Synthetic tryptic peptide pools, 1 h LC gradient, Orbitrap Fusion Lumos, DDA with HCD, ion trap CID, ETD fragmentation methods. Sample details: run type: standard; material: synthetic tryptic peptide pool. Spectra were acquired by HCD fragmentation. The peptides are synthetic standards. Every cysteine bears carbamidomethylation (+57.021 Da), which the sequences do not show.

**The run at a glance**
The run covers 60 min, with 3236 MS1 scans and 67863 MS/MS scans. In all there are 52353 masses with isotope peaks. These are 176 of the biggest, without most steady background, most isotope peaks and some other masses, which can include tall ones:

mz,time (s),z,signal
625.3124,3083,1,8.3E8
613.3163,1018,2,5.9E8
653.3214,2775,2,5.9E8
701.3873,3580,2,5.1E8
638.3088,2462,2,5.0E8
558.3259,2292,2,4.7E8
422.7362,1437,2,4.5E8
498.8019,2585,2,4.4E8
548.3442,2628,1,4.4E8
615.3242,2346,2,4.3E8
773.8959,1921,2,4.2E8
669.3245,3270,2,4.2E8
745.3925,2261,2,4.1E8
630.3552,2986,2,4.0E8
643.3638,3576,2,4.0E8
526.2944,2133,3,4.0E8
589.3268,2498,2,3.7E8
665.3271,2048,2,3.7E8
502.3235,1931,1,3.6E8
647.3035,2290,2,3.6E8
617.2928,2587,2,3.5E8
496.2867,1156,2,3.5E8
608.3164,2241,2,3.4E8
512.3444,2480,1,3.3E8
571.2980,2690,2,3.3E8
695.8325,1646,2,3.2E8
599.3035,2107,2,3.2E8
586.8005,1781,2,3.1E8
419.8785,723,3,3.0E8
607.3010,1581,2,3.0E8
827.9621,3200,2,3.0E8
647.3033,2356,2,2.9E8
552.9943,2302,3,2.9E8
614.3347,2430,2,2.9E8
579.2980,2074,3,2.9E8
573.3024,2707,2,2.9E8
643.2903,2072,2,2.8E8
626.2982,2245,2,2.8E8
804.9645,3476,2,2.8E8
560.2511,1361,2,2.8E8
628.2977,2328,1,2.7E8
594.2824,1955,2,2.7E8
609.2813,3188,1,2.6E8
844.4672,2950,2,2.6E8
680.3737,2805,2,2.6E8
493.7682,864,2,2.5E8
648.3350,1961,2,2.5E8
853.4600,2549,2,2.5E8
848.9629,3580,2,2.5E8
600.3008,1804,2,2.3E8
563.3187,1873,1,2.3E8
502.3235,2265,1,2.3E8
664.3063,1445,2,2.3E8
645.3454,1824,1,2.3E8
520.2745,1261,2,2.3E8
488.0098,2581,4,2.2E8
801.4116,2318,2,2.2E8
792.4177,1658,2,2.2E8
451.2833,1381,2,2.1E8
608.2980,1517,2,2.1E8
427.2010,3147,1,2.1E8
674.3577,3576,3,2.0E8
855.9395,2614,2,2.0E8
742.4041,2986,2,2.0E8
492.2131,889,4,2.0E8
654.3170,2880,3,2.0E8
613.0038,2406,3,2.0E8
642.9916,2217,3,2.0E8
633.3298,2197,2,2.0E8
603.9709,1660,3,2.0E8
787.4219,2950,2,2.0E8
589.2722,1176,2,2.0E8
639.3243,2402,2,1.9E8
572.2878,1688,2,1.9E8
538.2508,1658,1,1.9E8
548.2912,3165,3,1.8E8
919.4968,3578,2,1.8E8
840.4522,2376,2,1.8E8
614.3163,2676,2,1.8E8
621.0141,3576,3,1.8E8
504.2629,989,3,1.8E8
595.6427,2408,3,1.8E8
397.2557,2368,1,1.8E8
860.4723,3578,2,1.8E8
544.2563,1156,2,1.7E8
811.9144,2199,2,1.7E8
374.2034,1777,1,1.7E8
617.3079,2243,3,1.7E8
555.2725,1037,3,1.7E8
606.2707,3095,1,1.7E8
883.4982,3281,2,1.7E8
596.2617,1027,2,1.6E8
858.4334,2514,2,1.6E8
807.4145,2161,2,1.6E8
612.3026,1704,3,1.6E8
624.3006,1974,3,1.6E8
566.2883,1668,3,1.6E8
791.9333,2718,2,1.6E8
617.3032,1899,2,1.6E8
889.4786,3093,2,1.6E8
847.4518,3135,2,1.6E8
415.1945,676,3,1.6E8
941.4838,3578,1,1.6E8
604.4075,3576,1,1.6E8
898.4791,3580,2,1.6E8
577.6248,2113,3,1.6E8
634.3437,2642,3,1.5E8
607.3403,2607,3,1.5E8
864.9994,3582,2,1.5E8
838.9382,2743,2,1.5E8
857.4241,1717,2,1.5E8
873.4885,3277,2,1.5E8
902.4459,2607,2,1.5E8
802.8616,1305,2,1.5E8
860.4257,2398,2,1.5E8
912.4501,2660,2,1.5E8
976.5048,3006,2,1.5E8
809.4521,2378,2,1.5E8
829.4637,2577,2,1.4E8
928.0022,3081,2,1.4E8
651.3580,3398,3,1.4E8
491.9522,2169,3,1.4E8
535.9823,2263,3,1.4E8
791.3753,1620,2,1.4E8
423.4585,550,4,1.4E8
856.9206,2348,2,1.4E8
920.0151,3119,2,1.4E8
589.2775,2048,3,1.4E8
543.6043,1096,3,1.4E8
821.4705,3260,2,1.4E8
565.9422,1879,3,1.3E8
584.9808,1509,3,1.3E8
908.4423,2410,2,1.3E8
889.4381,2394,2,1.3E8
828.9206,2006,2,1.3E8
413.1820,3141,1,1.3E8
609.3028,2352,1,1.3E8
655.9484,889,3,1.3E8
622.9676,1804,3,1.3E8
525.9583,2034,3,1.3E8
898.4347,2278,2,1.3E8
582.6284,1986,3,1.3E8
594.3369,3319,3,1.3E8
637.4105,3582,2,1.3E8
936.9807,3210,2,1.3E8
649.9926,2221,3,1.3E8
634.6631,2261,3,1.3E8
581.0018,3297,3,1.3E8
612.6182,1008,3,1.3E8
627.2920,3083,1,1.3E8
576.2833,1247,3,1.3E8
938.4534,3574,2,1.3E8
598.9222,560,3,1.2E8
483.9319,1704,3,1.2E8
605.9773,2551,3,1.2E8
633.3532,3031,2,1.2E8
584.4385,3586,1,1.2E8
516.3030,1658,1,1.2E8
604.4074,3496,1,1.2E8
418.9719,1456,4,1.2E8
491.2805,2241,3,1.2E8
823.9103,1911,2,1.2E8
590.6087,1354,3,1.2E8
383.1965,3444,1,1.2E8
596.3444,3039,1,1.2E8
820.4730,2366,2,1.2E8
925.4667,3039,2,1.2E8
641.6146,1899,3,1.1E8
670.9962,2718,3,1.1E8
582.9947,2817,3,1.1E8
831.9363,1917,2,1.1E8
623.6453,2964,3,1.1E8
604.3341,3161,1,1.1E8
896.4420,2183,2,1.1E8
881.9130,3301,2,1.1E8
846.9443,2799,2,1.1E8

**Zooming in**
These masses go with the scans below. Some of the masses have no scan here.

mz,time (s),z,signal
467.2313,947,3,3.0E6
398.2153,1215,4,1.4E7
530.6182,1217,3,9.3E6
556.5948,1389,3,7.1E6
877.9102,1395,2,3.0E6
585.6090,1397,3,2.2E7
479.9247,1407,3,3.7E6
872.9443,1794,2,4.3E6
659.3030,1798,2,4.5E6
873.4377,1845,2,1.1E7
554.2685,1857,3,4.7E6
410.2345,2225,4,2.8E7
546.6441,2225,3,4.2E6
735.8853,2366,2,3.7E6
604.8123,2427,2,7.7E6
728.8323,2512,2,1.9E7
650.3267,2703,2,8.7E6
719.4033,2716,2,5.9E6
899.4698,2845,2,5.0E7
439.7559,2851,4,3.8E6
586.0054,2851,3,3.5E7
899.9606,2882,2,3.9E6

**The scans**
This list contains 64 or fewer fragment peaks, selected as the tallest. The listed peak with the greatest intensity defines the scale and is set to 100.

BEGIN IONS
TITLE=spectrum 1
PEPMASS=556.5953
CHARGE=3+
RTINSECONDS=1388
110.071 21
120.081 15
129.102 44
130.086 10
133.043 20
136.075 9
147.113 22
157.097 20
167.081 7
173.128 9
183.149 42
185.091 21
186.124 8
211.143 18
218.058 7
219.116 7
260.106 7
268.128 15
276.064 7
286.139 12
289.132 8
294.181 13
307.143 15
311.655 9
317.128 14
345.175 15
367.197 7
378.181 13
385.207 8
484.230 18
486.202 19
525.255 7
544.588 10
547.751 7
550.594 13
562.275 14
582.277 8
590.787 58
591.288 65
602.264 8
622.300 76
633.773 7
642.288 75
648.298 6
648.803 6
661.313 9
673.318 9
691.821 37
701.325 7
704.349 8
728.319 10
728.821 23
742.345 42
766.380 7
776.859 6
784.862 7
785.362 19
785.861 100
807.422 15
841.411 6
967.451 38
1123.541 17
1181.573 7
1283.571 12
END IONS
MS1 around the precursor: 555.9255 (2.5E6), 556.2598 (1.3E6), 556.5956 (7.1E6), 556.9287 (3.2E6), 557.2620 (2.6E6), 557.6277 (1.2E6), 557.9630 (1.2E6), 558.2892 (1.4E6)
Ranked matches: {"PSTVCGVCGKPFACK": "almost certain"}
Marked peaks: 120.08 Imm-F | 129.10 y1-H2O | 130.09 y1-NH3 | 133.04 Imm-C(cam) | 147.11 y1 | 157.10 a2 | 167.08 b2-H2O | 185.09 b2 | 186.12 GK internal | 218.06 CG internal | 219.12 FA internal | 260.11 VC internal | 268.13 b3-H2O | 286.14 b3 | 289.13 y2-H2O | 307.14 y2 | 311.66 y5^2+ | 317.13 VCG internal | 367.20 b4-H2O | 378.18 y3 | 385.21 b4 | 484.23 y8^2+ | 525.26 y4 | 550.59 precursor-H2O^3+ | 562.28 y10^2+ | 602.26 b6 | 622.30 y5 | 633.77 y11-NH3^2+ | 642.29 y11^2+ | 691.82 y12^2+ | 701.33 b7 | 742.35 y13^2+ | 776.86 y14-H2O^2+ | 785.86 y14^2+ | 807.42 y7 | 967.45 y8 | 1123.54 y10 | 1283.57 y11

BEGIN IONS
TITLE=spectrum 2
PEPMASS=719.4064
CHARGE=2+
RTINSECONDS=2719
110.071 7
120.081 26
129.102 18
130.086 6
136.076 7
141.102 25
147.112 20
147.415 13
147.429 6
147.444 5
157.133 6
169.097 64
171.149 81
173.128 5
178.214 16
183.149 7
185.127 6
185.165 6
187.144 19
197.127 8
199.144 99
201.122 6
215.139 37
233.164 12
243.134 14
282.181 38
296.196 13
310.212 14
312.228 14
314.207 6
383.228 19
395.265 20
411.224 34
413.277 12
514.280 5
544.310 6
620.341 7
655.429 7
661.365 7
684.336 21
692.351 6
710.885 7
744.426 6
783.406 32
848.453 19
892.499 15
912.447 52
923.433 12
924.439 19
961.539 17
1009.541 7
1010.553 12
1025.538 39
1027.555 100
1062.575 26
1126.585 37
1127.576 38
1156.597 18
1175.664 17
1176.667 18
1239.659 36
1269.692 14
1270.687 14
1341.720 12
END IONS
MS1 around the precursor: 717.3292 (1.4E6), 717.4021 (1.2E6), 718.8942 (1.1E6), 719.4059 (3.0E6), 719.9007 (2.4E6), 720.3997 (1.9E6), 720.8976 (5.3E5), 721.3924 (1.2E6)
Ranked matches: {"VVLTLEVNM[Oxidation]YIK": "almost certain"}
Marked peaks: 129.10 y1-H2O | 130.09 y1-NH3 | 136.08 Imm-Y | 147.11 y1 | 171.15 a2 | 199.14 b2 | 296.20 VLT-H2O internal | 312.23 b3 | 314.21 VLT internal | 395.27 b4-H2O | 413.28 b4 | 620.34 y10^2+ | 661.37 y11-NH3^2+ | 684.34 y5 | 710.89 precursor-NH3^2+ | 783.41 y6 | 848.45 y7-CH4SO | 912.45 y7 | 961.54 y8-CH4SO | 1025.54 y8 | 1062.58 y9-CH4SO | 1126.59 y9 | 1127.58 y9 M+1 | 1175.66 y10-CH4SO | 1176.67 y10-CH4SO M+1 | 1239.66 y10

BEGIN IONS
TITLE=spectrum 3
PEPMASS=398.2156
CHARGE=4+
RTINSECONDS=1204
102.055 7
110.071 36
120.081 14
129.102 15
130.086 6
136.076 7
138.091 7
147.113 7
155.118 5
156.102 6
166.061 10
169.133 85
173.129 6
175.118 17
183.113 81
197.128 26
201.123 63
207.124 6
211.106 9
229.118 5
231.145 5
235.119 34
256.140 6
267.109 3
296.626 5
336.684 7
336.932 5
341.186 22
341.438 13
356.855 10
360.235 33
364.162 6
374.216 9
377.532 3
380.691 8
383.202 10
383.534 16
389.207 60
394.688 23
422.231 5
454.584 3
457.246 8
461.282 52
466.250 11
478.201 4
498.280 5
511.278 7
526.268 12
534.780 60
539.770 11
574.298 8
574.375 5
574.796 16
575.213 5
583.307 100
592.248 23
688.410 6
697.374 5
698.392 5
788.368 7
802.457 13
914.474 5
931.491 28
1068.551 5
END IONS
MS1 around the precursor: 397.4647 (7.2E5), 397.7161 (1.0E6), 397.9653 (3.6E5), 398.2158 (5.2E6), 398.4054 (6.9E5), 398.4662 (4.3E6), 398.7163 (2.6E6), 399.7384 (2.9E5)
Ranked matches: {"EVPVPHENNLTGKR": "almost certain"}
Marked peaks: 102.06 a1 | 110.07 Imm-H | 169.13 VP-CO internal | 175.12 y1 | 197.13 VP internal | 201.12 a2 | 207.12 PH-CO internal | 211.11 b2-H2O | 229.12 b2 | 231.15 y4^2+ | 235.12 PH internal | 267.11 HE internal | 341.19 y12^4+ | 341.44 y12^4+ M+1 | 356.86 y9^3+ | 360.24 y3 | 364.16 PHE internal | 389.21 y10^3+ | 422.23 y11^3+ | 454.58 y12^3+ | 457.25 y8-H2O^2+ | 461.28 y4 | 466.25 y8^2+ | 478.20 PHEN internal | 526.27 y9-NH3^2+ | 534.78 y9^2+ | 574.30 y10-H2O^2+ | 574.80 y10-NH3^2+ | 583.31 y10^2+ | 592.25 PHENN internal | 688.41 y6 | 802.46 y7 | 914.47 y8-NH3 | 931.49 y8 | 1068.55 y9

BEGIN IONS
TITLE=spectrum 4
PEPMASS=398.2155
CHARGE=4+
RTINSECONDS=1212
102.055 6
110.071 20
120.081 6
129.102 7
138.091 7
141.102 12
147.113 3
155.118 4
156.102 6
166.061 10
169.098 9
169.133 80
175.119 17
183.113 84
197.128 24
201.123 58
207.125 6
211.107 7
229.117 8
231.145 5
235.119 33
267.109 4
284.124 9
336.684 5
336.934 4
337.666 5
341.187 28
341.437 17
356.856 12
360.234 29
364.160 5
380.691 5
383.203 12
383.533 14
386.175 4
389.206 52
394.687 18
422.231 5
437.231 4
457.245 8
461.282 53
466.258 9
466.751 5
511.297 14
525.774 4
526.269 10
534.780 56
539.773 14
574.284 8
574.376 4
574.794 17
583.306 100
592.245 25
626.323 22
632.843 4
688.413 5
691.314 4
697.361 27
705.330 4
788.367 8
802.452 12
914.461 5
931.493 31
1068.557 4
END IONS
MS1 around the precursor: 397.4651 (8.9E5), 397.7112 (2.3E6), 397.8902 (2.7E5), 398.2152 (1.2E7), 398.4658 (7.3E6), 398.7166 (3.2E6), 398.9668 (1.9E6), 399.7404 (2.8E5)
Same precursor as scan 3 and at about the same time. Recurring here: scan 3's y8, y9, y9^2+, y9^3+, y10^2+, y10^3+, y11^3+ and y12^4+.
Ranked matches: {"EVPVPHENNLTGKR": "almost certain"}
Marked peaks: 102.06 a1 | 110.07 Imm-H | 169.13 VP-CO internal | 175.12 y1 | 197.13 VP internal | 201.12 a2 | 207.13 PH-CO internal | 211.11 b2-H2O | 229.12 b2 | 231.15 y4^2+ | 235.12 PH internal | 267.11 HE internal | 341.19 y12^4+ | 341.44 y12^4+ M+1 | 356.86 y9^3+ | 360.23 y3 | 364.16 PHE internal | 389.21 y10^3+ | 422.23 y11^3+ | 457.25 y8-H2O^2+ | 461.28 y4 | 525.77 y9-H2O^2+ | 526.27 y9-NH3^2+ | 534.78 y9^2+ | 574.79 y10-NH3^2+ | 583.31 y10^2+ | 592.25 PHENN internal | 632.84 y11^2+ | 688.41 y6 | 705.33 PHENNL internal | 802.45 y7 | 914.46 y8-NH3 | 931.49 y8 | 1068.56 y9

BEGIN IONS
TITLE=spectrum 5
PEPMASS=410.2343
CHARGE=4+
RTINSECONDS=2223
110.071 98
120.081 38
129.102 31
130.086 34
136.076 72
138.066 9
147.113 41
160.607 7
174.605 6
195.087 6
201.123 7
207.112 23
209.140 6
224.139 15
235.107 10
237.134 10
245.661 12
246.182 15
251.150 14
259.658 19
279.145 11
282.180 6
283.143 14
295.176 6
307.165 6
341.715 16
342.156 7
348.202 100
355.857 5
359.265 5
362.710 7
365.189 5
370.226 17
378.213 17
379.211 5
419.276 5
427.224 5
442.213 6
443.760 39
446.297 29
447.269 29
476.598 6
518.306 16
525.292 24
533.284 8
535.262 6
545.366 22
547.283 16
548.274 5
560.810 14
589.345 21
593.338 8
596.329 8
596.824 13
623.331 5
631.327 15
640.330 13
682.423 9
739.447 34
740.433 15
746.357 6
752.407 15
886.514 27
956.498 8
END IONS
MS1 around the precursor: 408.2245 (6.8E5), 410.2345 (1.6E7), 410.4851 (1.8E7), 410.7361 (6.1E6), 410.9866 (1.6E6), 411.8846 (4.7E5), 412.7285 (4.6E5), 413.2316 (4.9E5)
Ranked matches: {"PLHVAAYFGHVSLVK": "almost certain"}
Marked peaks: 110.07 Imm-H | 120.08 Imm-F | 129.10 y1-H2O | 130.09 y1-NH3 | 136.08 Imm-Y | 147.11 y1 | 174.61 b3^2+ | 195.09 GH internal | 201.12 SL internal | 207.11 AY-CO internal | 209.14 HV-CO internal | 224.14 b4^2+ | 235.11 AY internal | 237.13 HV internal | 246.18 y2 | 251.15 LH internal | 259.66 b5^2+ | 295.18 b6^2+ | 341.72 y6^2+ | 342.16 FGH internal | 348.20 b3 | 359.27 y3 | 365.19 b10^3+ | 370.23 y7^2+ | 379.21 HVAA internal | 419.28 a4 | 427.22 b12^3+ | 443.76 y8^2+ | 446.30 y4 | 447.27 b4 | 476.60 y13^3+ | 518.31 b5 | 525.29 y9^2+ | 545.37 y5 | 547.28 b10^2+ | 560.81 y10^2+ | 589.35 b6 | 596.33 y11^2+ | 631.33 b12-H2O^2+ | 640.33 b12^2+ | 682.42 y6 | 739.45 y7 | 752.41 b7 | 886.51 y8 | 956.50 b9

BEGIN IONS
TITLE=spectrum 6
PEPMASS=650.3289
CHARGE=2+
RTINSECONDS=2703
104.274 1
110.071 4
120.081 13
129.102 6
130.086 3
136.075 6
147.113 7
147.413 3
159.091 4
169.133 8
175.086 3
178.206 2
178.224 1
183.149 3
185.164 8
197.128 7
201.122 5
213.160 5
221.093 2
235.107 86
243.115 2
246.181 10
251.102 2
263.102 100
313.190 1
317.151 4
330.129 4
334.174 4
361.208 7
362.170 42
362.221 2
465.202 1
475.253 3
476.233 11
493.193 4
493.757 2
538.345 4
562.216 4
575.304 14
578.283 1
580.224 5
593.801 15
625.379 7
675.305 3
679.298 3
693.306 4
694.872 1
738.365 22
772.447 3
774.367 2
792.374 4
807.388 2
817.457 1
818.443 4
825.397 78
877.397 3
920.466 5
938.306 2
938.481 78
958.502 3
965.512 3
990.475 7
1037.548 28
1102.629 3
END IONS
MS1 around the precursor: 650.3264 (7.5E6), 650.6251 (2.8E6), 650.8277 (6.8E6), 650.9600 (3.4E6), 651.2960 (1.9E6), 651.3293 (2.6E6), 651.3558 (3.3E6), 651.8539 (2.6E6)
Ranked matches: {"DFVLSYVDDVK": "almost certain"}
Marked peaks: 120.08 Imm-F | 129.10 y1-H2O | 130.09 y1-NH3 | 136.08 Imm-Y | 147.11 y1 | 185.16 VL-CO internal | 201.12 LS internal | 213.16 VL internal | 235.11 a2 | 246.18 y2 | 251.10 SY internal | 263.10 b2 | 330.13 VDD internal | 334.17 a3 | 361.21 y3 | 362.17 b3 | 465.20 SYVD internal | 475.25 b4 | 476.23 y4 | 493.19 YVDD internal | 575.30 y5 | 738.37 y6 | 807.39 y7-H2O | 825.40 y7 | 920.47 y8-H2O | 938.48 y8 | 1037.55 y9

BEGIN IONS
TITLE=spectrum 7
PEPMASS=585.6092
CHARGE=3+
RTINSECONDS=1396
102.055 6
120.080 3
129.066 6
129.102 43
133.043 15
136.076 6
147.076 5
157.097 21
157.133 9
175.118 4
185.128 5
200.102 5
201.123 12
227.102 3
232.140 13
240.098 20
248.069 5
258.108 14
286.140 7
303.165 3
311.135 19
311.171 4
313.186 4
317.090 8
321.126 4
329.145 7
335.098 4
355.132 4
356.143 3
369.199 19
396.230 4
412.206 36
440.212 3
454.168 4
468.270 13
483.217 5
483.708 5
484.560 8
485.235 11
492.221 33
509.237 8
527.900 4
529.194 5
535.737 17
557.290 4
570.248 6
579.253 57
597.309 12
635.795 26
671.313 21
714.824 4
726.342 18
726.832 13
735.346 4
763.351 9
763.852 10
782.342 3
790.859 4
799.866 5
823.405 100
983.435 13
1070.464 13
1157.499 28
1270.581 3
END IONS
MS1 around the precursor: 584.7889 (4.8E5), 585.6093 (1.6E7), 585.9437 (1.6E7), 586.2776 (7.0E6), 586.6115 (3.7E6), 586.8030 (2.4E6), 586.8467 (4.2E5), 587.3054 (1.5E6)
Ranked matches: {"GVEQAISSCPEEVHGR": "almost certain"}
Marked peaks: 102.06 Imm-E | 129.10 a2 | 133.04 Imm-C(cam) | 157.10 b2 | 157.13 AI-CO internal | 175.12 y1 | 185.13 AI internal | 200.10 QA internal | 201.12 IS internal | 227.10 PE internal | 232.14 y2 | 240.10 EQ-H2O internal | 248.07 SC internal | 258.11 EQ internal | 286.14 b3 | 311.14 EQA-H2O internal | 313.19 QAI internal | 317.09 SSC-H2O internal | 329.15 EQA internal | 335.10 SSC internal | 356.14 PEE internal | 369.20 y3 | 412.21 y7^2+ | 468.27 y4 | 483.22 y8-H2O^2+ | 483.71 y8-NH3^2+ | 485.24 b5 | 492.22 y8^2+ | 535.74 y9^2+ | 570.25 y10-H2O^2+ | 579.25 y10^2+ | 597.31 y5 | 635.80 y11^2+ | 671.31 y12^2+ | 726.83 y13-NH3^2+ | 735.35 y13^2+ | 782.34 b15-NH3^2+ | 790.86 b15^2+ | 799.87 y14^2+ | 823.41 y7 | 983.44 y8 | 1070.46 y9 | 1157.50 y10 | 1270.58 y11

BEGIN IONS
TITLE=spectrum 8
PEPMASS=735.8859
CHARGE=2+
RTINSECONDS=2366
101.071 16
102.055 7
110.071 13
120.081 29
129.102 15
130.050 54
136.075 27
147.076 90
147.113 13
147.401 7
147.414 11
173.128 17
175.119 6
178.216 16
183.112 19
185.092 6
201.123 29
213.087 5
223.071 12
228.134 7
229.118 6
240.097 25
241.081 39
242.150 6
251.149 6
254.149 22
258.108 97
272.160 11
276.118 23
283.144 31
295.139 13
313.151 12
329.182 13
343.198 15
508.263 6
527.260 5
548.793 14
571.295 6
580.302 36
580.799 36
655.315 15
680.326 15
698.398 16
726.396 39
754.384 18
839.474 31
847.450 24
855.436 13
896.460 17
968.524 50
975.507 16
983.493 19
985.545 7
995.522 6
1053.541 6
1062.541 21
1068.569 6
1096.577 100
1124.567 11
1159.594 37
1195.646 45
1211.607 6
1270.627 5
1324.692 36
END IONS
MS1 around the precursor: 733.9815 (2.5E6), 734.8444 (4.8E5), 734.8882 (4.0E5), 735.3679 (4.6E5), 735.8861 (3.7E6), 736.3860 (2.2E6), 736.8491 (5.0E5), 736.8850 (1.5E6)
Ranked matches: {"ISAAVFHLEQVEQ": "almost certain"}
Marked peaks: 101.07 Imm-Q | 102.06 Imm-E | 110.07 Imm-H | 120.08 Imm-F | 130.05 y1-NH3 | 147.08 y1 | 173.13 a2 | 183.11 b2-H2O | 201.12 b2 | 228.13 QV internal | 229.12 VE internal | 242.15 AAV internal | 251.15 HL internal | 254.15 b3-H2O | 258.11 y2-H2O | 272.16 b3 | 276.12 y2 | 329.18 SAAV internal | 343.20 b4 | 527.26 FHLE internal | 548.79 b10^2+ | 698.40 a7 | 726.40 b7 | 839.47 b8 | 968.52 b9 | 1068.57 a10 | 1096.58 b10 | 1195.65 b11 | 1324.69 b12

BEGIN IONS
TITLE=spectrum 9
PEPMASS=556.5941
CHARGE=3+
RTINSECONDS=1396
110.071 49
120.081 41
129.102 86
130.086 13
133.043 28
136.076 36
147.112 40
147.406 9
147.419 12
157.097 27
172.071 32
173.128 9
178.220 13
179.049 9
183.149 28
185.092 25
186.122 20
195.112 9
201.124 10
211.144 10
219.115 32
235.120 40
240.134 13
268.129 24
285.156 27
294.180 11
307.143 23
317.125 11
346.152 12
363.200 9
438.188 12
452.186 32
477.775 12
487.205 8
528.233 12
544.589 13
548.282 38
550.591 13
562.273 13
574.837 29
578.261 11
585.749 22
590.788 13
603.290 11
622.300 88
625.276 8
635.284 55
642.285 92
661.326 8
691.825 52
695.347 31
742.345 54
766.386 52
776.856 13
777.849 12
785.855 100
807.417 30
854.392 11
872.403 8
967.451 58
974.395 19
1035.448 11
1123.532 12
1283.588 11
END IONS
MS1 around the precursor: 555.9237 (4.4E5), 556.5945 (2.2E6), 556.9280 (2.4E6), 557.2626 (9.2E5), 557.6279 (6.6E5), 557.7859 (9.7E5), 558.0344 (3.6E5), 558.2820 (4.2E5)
The same precursor as scan 1 and at about the same time. The peaks in common include that scan's y7, y8, y10, y10^2+, y11^2+, y12^2+, y13^2+ and y14^2+.
Ranked matches: {"PSTVCGVCGKPFACK": "almost certain"}
Marked peaks: 120.08 Imm-F | 129.10 y1-H2O | 130.09 y1-NH3 | 133.04 Imm-C(cam) | 147.11 y1 | 157.10 a2 | 173.13 TV-CO internal | 185.09 b2 | 186.12 GK internal | 201.12 TV internal | 219.12 FA internal | 268.13 b3-H2O | 307.14 y2 | 317.13 VCG internal | 346.15 CGK internal | 550.59 precursor-H2O^3+ | 562.27 y10^2+ | 622.30 y5 | 642.29 y11^2+ | 691.83 y12^2+ | 742.35 y13^2+ | 776.86 y14-H2O^2+ | 785.86 y14^2+ | 807.42 y7 | 967.45 y8 | 1123.53 y10

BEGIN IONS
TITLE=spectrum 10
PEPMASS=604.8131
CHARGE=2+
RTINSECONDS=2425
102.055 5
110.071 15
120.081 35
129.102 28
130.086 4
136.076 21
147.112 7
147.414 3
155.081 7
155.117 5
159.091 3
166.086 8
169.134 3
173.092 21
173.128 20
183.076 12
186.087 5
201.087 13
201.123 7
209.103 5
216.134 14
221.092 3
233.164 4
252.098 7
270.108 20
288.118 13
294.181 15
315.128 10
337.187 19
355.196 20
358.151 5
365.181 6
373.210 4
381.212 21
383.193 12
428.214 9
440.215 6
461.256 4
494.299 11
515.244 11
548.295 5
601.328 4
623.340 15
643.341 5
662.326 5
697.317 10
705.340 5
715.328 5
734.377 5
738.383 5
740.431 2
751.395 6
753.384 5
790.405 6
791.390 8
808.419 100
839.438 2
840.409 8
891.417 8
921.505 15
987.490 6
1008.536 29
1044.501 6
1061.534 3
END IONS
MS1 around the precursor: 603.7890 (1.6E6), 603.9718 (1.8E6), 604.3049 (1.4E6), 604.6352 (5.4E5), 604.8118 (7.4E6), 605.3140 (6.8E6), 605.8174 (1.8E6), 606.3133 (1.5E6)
Ranked matches: {"EASIGQELSKF": "almost certain"}
Marked peaks: 102.06 a1 | 120.08 Imm-F | 166.09 y1 | 173.09 a2 | 173.13 SI-CO internal | 183.08 b2-H2O | 186.09 GQ internal | 201.09 b2 | 201.12 SI internal | 216.13 SK internal | 270.11 b3-H2O | 288.12 b3 | 294.18 y2 | 315.13 GQE internal | 381.21 y3 | 383.19 b4-H2O | 428.21 IGQE internal | 440.22 b5-H2O | 461.26 y8^2+ | 494.30 y4 | 623.34 y5 | 697.32 b7-H2O | 715.33 b7 | 734.38 y6-NH3 | 751.40 y6 | 790.41 y7-H2O | 791.39 y7-NH3 | 808.42 y7 | 921.51 y8 | 1008.54 y9

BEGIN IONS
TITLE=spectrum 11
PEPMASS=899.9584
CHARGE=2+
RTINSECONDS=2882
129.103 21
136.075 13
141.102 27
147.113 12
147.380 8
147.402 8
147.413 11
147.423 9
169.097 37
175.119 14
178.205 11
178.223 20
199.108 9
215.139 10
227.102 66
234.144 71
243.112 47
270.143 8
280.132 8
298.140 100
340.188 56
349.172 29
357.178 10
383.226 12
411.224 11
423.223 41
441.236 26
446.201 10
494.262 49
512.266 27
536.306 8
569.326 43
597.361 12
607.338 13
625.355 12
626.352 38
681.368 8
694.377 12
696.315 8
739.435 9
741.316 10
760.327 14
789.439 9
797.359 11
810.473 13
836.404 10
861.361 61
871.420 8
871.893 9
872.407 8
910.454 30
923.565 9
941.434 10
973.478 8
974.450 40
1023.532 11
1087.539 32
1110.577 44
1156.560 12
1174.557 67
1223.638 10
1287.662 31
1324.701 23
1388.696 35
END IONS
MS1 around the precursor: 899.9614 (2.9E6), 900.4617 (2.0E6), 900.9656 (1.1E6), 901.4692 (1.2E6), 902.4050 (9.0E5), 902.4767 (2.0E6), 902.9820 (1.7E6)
Ranked matches: {"APELTLSLLTTM[Oxidation]YN[Deamidated]SK": "almost certain"}
Marked peaks: 129.10 y1-H2O | 136.08 Imm-Y | 141.10 a2 | 147.11 y1 | 169.10 b2 | 199.11 PE-CO internal | 215.14 LT internal | 227.10 PE internal | 234.14 y2 | 270.14 a3 | 280.13 b3-H2O | 298.14 b3 | 340.19 PEL internal | 349.17 y3 | 383.23 a4 | 411.22 b4 | 441.24 PELT internal | 494.26 b5-H2O | 512.27 b5 | 597.36 a6 | 607.34 b6-H2O | 625.36 b6 | 694.38 b7-H2O | 696.32 y6-CH4SO | 797.36 y7-CH4SO | 861.36 y7 | 910.45 y8-CH4SO | 974.45 y8 | 1023.53 y9-CH4SO | 1087.54 y9 | 1110.58 y10-CH4SO | 1156.56 y10-H2O | 1174.56 y10 | 1223.64 y11-CH4SO | 1324.70 y12-CH4SO | 1388.70 y12

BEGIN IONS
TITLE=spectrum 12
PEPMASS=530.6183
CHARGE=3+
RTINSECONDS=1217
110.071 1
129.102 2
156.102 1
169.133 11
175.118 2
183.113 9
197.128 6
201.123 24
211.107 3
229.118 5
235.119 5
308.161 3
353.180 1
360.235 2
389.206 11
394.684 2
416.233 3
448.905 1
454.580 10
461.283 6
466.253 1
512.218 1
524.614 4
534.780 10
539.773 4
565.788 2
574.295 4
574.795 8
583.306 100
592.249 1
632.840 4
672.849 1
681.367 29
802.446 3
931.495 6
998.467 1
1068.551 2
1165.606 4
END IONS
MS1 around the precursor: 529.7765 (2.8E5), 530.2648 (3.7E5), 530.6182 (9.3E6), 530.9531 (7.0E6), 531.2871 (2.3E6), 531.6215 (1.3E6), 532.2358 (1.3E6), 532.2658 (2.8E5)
Same neutral mass as scan 4, in a different charge state and at about the same time. The peaks in common include that scan's y3, y4, y7, y8, y9, y9^2+, y10^2+ and y11^2+.
Ranked matches: {"EVPVPHENNLTGKR": "almost certain"}
Marked peaks: 110.07 Imm-H | 169.13 VP-CO internal | 175.12 y1 | 197.13 VP internal | 201.12 a2 | 211.11 b2-H2O | 229.12 b2 | 235.12 PH internal | 308.16 b3-H2O | 360.24 y3 | 454.58 y12^3+ | 461.28 y4 | 466.25 y8^2+ | 524.61 precursor-H2O^3+ | 534.78 y9^2+ | 574.80 y10-NH3^2+ | 583.31 y10^2+ | 592.25 PHENN internal | 632.84 y11^2+ | 672.85 y12-NH3^2+ | 681.37 y12^2+ | 802.45 y7 | 931.50 y8 | 998.47 b9-H2O | 1068.55 y9 | 1165.61 y10

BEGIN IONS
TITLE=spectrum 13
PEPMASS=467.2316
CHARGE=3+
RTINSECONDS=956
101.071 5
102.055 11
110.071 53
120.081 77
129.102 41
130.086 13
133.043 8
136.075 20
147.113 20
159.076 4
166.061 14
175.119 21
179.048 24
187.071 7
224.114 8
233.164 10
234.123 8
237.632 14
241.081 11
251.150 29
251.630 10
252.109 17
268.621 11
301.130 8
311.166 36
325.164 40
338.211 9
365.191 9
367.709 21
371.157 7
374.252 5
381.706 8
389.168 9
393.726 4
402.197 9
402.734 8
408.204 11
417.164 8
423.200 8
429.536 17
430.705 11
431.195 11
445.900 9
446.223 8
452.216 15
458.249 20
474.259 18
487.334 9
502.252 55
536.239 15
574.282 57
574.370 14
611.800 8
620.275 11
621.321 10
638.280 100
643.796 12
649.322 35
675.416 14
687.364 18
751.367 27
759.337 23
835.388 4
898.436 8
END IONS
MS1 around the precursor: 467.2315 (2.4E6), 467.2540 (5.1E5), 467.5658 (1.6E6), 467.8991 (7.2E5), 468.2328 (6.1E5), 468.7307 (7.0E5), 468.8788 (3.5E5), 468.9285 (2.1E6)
Ranked matches: {"LHNHFIGEGM[Oxidation]TK": "almost certain"}
Marked peaks: 102.06 Imm-E | 110.07 Imm-H | 120.08 Imm-F | 129.10 y1-H2O | 130.09 y1-NH3 | 147.11 y1 | 159.08 GE-CO internal | 187.07 GE internal | 224.11 HN-CO internal | 251.15 b2 | 251.63 b4^2+ | 252.11 HN internal | 325.16 b5^2+ | 365.19 b3 | 381.71 b6^2+ | 389.17 HNH internal | 429.54 y11^3+ | 445.90 precursor-CH4SO^3+ | 452.22 y4 | 474.26 a4 | 502.25 b4 | 536.24 HNHF internal | 574.28 y6-CH4SO | 611.80 y11-CH4SO^2+ | 620.28 y6-H2O | 621.32 a5 | 638.28 y6 | 643.80 y11^2+ | 649.32 b5 | 687.36 y7-CH4SO | 751.37 y7 | 898.44 y8

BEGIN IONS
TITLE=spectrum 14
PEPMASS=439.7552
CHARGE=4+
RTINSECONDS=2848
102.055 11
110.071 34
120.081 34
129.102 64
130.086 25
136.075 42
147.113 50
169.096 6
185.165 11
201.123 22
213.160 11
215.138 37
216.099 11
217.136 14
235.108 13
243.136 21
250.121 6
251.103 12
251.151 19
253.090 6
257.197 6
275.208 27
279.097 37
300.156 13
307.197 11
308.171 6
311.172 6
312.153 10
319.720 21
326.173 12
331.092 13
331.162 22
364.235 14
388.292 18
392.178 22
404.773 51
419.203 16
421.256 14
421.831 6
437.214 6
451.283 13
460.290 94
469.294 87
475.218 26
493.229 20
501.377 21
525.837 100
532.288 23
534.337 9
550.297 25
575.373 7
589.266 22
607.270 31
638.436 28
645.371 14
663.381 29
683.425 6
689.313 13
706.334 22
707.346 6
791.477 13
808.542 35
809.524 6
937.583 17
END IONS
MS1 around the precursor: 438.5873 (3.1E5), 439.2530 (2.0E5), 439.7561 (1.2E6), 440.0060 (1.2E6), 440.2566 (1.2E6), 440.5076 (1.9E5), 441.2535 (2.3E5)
Ranked matches: {"YDITNVLEGIHLIKK": "almost certain"}
Marked peaks: 102.06 Imm-E | 110.07 Imm-H | 129.10 y1-H2O | 130.09 y1-NH3 | 136.08 Imm-Y | 147.11 y1 | 185.17 VL-CO internal | 213.16 VL internal | 215.14 IT internal | 216.10 TN internal | 243.14 LE internal | 251.10 a2 | 251.15 IH internal | 257.20 y2-H2O | 275.21 y2 | 279.10 b2 | 300.16 LEG internal | 308.17 GIH internal | 319.72 y5^2+ | 364.24 IHL internal | 388.29 y3 | 392.18 b3 | 404.77 y7^2+ | 421.26 GIHL internal | 437.21 EGIH internal | 460.29 y8-H2O^2+ | 469.29 y8^2+ | 475.22 b4-H2O | 493.23 b4 | 501.38 y4 | 525.84 y9^2+ | 575.37 y10^2+ | 589.27 b5-H2O | 607.27 b5 | 638.44 y5 | 689.31 b6-NH3 | 706.33 b6 | 707.35 b6 M+1 | 808.54 y7 | 937.58 y8

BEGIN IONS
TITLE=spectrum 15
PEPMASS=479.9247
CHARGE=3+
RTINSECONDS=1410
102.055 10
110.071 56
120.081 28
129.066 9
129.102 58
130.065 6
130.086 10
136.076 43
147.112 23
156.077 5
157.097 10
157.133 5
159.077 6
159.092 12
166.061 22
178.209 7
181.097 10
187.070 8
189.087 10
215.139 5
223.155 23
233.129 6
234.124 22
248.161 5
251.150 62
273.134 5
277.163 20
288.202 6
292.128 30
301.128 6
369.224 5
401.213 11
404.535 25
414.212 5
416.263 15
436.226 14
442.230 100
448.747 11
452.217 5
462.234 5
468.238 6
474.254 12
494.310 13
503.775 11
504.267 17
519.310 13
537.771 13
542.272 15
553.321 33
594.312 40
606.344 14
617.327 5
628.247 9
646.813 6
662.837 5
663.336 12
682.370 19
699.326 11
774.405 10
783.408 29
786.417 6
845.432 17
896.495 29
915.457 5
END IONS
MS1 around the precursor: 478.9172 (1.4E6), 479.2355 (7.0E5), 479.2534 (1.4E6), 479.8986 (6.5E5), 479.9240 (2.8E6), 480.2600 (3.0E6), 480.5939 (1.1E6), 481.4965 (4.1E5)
Ranked matches: {"LHYQLTEHQRI": "almost certain"}
Marked peaks: 102.06 Imm-E | 110.07 Imm-H | 136.08 Imm-Y | 215.14 LT internal | 223.16 a2 | 251.15 b2 | 273.13 HY-CO internal | 277.16 y4^2+ | 288.20 y2 | 292.13 YQ internal | 301.13 HY internal | 414.21 b3 | 416.26 y3 | 442.23 y10^3+ | 448.75 y7^2+ | 474.25 precursor-NH3^3+ | 503.78 y8-H2O^2+ | 504.27 y8-NH3^2+ | 542.27 b4 | 553.32 y4 | 594.31 y9^2+ | 662.84 y10^2+ | 682.37 y5 | 783.41 y6 | 896.50 y7

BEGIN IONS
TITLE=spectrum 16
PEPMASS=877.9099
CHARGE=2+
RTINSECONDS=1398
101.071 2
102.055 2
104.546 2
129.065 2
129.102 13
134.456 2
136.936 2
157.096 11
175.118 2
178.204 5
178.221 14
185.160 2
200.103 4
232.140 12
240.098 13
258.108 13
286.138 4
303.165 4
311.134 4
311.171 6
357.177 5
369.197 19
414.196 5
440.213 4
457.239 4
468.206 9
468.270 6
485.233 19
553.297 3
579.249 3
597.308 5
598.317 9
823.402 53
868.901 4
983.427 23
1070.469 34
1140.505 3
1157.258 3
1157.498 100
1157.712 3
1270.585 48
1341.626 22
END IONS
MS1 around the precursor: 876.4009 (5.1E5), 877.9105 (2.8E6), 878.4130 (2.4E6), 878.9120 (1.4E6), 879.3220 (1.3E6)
The same neutral mass as scan 7, at another charge and at about the same time. The peaks in common include that scan's y4, y5, y7, y8, y9, y10, y10^2+ and y11.
Ranked matches: {"GVEQAISSCPEEVHGR": "almost certain"}
Marked peaks: 101.07 Imm-Q | 102.06 Imm-E | 129.10 a2 | 157.10 b2 | 175.12 y1 | 200.10 QA internal | 232.14 y2 | 240.10 EQ-H2O internal | 258.11 EQ internal | 286.14 b3 | 357.18 VEQ internal | 369.20 y3 | 414.20 b4 | 457.24 a5 | 468.21 b5-NH3 | 468.27 y4 | 485.23 b5 | 579.25 y10^2+ | 597.31 y5 | 598.32 b6 | 823.40 y7 | 868.90 precursor-H2O^2+ | 983.43 y8 | 1070.47 y9 | 1140.51 b11-H2O | 1157.50 y10 | 1270.59 y11 | 1341.63 y12

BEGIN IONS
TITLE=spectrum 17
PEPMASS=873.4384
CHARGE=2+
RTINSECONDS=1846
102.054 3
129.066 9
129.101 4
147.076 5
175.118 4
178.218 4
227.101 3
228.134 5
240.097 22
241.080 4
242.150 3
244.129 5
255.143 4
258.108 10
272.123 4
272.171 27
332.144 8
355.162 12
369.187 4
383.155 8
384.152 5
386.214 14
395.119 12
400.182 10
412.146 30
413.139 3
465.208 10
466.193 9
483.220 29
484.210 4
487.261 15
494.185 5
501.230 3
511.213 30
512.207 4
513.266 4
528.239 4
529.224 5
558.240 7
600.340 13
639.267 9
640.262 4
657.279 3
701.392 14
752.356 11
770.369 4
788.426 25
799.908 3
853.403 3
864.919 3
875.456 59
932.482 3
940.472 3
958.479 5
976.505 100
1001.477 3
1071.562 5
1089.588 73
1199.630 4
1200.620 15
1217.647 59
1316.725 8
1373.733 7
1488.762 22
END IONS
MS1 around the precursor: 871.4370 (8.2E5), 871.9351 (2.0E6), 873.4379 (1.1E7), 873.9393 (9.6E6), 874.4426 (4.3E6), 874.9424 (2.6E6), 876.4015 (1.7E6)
Ranked matches: {"EQN[Deamidated]GVQLTSSTLTNPR": "almost certain"}
Marked peaks: 102.05 a1 | 175.12 y1 | 228.13 VQ internal | 240.10 b2-H2O | 241.08 b2-NH3 | 242.15 QL internal | 255.14 y2-NH3 | 258.11 b2 | 272.12 N[Deamidated]GV internal | 272.17 y2 | 369.19 y3-NH3 | 386.21 y3 | 400.18 QN[Deamidated]GV internal | 412.15 b4-H2O | 487.26 y4 | 501.23 a5 | 511.21 b5-H2O | 529.22 b5 | 600.34 y5 | 639.27 b6-H2O | 640.26 b6-NH3 | 657.28 b6 | 701.39 y6 | 752.36 b7-H2O | 770.37 b7 | 788.43 y7 | 799.91 y15-H2O^2+ | 853.40 b8-H2O | 864.92 precursor-NH3^2+ | 875.46 y8 | 976.51 y9 | 1089.59 y10 | 1199.63 y11-H2O | 1200.62 y11-NH3 | 1217.65 y11 | 1316.73 y12 | 1373.73 y13 | 1488.76 y14

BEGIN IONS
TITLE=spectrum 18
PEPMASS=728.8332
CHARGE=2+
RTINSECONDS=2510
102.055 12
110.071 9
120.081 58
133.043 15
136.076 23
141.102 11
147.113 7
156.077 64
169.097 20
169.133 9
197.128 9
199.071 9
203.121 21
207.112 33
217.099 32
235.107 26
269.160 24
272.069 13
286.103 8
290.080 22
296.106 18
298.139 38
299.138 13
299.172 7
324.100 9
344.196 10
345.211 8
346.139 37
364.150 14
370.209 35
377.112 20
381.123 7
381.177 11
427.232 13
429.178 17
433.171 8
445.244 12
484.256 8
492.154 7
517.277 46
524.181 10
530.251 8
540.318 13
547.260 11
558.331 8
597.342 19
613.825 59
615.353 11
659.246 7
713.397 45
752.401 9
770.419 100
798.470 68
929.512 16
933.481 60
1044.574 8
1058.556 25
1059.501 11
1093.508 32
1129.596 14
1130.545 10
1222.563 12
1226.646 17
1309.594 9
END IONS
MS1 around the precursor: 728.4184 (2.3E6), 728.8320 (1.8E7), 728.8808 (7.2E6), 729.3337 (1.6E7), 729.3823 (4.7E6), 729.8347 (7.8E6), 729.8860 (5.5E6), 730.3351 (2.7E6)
Ranked matches: {"FSECYGPVFTIH": "almost certain"}
Marked peaks: 102.06 Imm-E | 110.07 Imm-H | 120.08 Imm-F | 133.04 Imm-C(cam) | 136.08 Imm-Y | 156.08 y1 | 169.13 PV-CO internal | 197.13 PV internal | 207.11 a2 | 217.10 b2-H2O | 235.11 b2 | 269.16 y2 | 272.07 EC-H2O internal | 290.08 EC internal | 296.11 CY-CO internal | 324.10 CY internal | 344.20 PVF internal | 346.14 b3-H2O | 364.15 b3 | 370.21 y3 | 377.11 SEC internal | 381.12 CYG internal | 445.24 PVFT internal | 517.28 y4 | 524.18 b4 | 547.26 y9^2+ | 558.33 PVFTI internal | 713.40 y6 | 752.40 y7-H2O | 770.42 y7 | 933.48 y8 | 1093.51 y9 | 1222.56 y10 | 1309.59 y11

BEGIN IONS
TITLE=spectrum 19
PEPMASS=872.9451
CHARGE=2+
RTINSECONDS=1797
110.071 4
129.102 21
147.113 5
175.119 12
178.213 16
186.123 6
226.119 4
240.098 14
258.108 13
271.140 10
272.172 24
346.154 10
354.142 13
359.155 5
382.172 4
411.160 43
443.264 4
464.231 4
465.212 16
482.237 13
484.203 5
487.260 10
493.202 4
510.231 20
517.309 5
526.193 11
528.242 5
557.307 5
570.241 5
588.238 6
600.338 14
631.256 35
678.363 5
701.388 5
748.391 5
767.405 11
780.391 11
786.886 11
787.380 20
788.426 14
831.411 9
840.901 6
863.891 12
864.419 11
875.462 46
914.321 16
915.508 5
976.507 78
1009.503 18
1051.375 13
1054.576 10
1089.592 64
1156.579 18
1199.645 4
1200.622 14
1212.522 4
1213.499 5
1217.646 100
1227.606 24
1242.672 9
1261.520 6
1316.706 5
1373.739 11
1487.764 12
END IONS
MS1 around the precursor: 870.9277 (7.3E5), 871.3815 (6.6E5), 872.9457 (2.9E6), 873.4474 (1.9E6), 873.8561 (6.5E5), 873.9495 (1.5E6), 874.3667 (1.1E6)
Compared with scan 17, the neutral mass is about 0.99 Da lighter. Recurring here: that scan's y6, y7, y8, y9, y10, y11, y12 and y13. Moved by the same mass: that scan's b5 to 528.24.
Ranked matches: {"EQNGVQLTSSTLTNPR": "almost certain"}
Marked peaks: 175.12 y1 | 240.10 b2-H2O | 258.11 b2 | 271.14 NGV internal | 272.17 y2 | 354.14 b3-H2O | 411.16 b4-H2O | 487.26 y4 | 510.23 b5-H2O | 528.24 b5 | 678.36 y13-H2O^2+ | 701.39 y6 | 788.43 y7 | 875.46 y8 | 976.51 y9 | 1089.59 y10 | 1199.65 y11-H2O | 1200.62 y11-NH3 | 1217.65 y11 | 1316.71 y12 | 1373.74 y13

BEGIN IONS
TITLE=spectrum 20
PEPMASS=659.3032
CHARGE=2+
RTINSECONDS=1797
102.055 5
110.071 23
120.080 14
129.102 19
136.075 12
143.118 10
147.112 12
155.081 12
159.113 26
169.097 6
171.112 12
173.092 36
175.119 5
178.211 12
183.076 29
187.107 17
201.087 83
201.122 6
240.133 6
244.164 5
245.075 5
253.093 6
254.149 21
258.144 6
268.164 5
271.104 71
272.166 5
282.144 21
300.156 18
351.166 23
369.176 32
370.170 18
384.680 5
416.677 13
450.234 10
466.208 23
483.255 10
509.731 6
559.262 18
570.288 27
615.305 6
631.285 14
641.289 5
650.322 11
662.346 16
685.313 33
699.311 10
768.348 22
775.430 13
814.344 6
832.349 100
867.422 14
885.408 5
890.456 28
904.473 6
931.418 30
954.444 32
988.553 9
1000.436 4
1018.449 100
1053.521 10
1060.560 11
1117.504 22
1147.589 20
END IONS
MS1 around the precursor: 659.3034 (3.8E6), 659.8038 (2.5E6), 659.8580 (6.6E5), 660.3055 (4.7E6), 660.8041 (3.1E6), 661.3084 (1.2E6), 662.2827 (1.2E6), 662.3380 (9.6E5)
Ranked matches: {"EAVSVM[Oxidation]DSLVHD": "almost certain"}
Marked peaks: 102.06 a1 | 110.07 Imm-H | 143.12 AV-CO internal | 159.11 VS-CO internal | 169.10 VS-H2O internal | 171.11 AV internal | 173.09 a2 | 183.08 b2-H2O | 187.11 VS internal | 201.09 b2 | 201.12 SL internal | 240.13 AVS-H2O internal | 253.09 y2-H2O | 258.14 AVS internal | 271.10 y2 | 282.14 b3-H2O | 300.16 b3 | 369.18 b4-H2O | 370.17 y3 | 384.68 y7-CH4SO^2+ | 416.68 y7^2+ | 466.21 y8^2+ | 483.26 y4 | 509.73 y9^2+ | 559.26 y10^2+ | 570.29 y5 | 685.31 y6 | 768.35 y7-CH4SO | 814.34 y7-H2O | 832.35 y7 | 867.42 y8-CH4SO | 931.42 y8 | 954.44 y9-CH4SO | 1000.44 y9-H2O | 1018.45 y9 | 1053.52 y10-CH4SO

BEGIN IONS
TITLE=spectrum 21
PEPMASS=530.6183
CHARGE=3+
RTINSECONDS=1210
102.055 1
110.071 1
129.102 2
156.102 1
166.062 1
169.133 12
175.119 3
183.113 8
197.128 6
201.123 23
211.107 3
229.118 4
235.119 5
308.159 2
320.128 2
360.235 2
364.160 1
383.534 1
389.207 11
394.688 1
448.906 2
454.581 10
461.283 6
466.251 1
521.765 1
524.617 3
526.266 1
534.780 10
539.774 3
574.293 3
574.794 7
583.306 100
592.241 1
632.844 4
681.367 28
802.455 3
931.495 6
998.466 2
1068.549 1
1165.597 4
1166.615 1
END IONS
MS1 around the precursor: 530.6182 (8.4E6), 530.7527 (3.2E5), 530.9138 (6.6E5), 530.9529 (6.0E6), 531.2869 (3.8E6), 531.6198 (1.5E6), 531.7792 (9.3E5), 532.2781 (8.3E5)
The same precursor as scan 12 and at about the same time. The peaks in common include that scan's y8^2+, y9, y9^2+, y10, y10^2+, y11^2+, y12^2+ and y12^3+.
Ranked matches: {"EVPVPHENNLTGKR": "almost certain"}
Marked peaks: 102.06 a1 | 110.07 Imm-H | 169.13 VP-CO internal | 175.12 y1 | 197.13 VP internal | 201.12 a2 | 211.11 b2-H2O | 229.12 b2 | 235.12 PH internal | 308.16 b3-H2O | 360.24 y3 | 364.16 PHE internal | 454.58 y12^3+ | 461.28 y4 | 466.25 y8^2+ | 524.62 precursor-H2O^3+ | 526.27 y9-NH3^2+ | 534.78 y9^2+ | 574.79 y10-NH3^2+ | 583.31 y10^2+ | 592.24 PHENN internal | 632.84 y11^2+ | 681.37 y12^2+ | 802.46 y7 | 931.50 y8 | 998.47 b9-H2O | 1068.55 y9 | 1165.60 y10 | 1166.62 y10 M+1

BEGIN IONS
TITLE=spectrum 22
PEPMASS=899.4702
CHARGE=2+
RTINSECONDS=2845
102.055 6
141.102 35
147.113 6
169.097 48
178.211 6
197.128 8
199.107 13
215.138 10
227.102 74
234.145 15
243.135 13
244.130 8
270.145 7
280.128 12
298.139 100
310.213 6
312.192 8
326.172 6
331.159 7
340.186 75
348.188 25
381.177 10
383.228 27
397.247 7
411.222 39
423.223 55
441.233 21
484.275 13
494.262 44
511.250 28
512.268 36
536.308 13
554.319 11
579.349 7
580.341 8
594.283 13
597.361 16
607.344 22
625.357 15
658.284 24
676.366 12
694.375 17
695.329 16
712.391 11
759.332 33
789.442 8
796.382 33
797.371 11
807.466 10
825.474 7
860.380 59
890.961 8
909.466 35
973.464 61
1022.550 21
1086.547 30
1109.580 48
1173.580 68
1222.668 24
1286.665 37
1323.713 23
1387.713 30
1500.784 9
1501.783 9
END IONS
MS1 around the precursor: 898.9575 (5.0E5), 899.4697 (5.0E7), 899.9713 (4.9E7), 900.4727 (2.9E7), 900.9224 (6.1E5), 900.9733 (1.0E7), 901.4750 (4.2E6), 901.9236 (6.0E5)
Relative to scan 11, the neutral mass is about 0.98 Da lighter. Shared peaks include that scan's b2, b3, b4, b5, b6, y1 and y2. Shifted by that mass: that scan's y3 to 348.19, y7 to 860.38, y8 to 973.46, y9 to 1086.55, y10 to 1173.58.
Ranked matches: {"APELTLSLLTTM[Oxidation]YNSK": "almost certain"}
Marked peaks: 102.06 Imm-E | 141.10 a2 | 147.11 y1 | 169.10 b2 | 197.13 LT-H2O internal | 199.11 PE-CO internal | 215.14 LT internal | 227.10 PE internal | 234.15 y2 | 243.14 EL internal | 270.15 a3 | 280.13 b3-H2O | 298.14 b3 | 331.16 y3-NH3 | 340.19 PEL internal | 348.19 y3 | 383.23 a4 | 411.22 b4 | 441.23 PELT internal | 484.28 a5 | 494.26 b5-H2O | 511.25 y4 | 512.27 b5 | 554.32 PELTL internal | 594.28 y5-CH4SO | 597.36 a6 | 607.34 b6-H2O | 625.36 b6 | 658.28 y5 | 695.33 y6-CH4SO | 712.39 b7 | 759.33 y6 | 796.38 y7-CH4SO | 807.47 b8-H2O | 825.47 b8 | 860.38 y7 | 890.96 precursor-NH3^2+ | 909.47 y8-CH4SO | 973.46 y8 | 1022.55 y9-CH4SO | 1086.55 y9 | 1109.58 y10-CH4SO | 1173.58 y10 | 1222.67 y11-CH4SO | 1286.67 y11 | 1323.71 y12-CH4SO | 1387.71 y12 | 1500.78 y13 | 1501.78 y13 M+1

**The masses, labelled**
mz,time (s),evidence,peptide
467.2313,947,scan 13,LHNHFIGEGM[Oxidation]TK
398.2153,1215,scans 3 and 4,EVPVPHENNLTGKR
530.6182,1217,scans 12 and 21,EVPVPHENNLTGKR
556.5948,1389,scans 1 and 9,PSTVCGVCGKPFACK
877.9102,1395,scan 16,GVEQAISSCPEEVHGR
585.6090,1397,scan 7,GVEQAISSCPEEVHGR
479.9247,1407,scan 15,LHYQLTEHQRI
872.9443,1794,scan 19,EQNGVQLTSSTLTNPR
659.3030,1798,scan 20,EAVSVM[Oxidation]DSLVHD
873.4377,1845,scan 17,EQN[Deamidated]GVQLTSSTLTNPR
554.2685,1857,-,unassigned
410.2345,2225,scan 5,PLHVAAYFGHVSLVK
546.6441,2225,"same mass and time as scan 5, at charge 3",PLHVAAYFGHVSLVK
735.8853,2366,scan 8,ISAAVFHLEQVEQ
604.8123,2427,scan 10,EASIGQELSKF
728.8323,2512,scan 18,FSECYGPVFTIH
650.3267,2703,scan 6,DFVLSYVDDVK
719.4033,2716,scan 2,VVLTLEVNM[Oxidation]YIK
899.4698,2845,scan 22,APELTLSLLTTM[Oxidation]YNSK
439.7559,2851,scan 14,YDITNVLEGIHLIKK
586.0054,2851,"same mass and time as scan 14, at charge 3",YDITNVLEGIHLIKK
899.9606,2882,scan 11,APELTLSLLTTM[Oxidation]YN[Deamidated]SK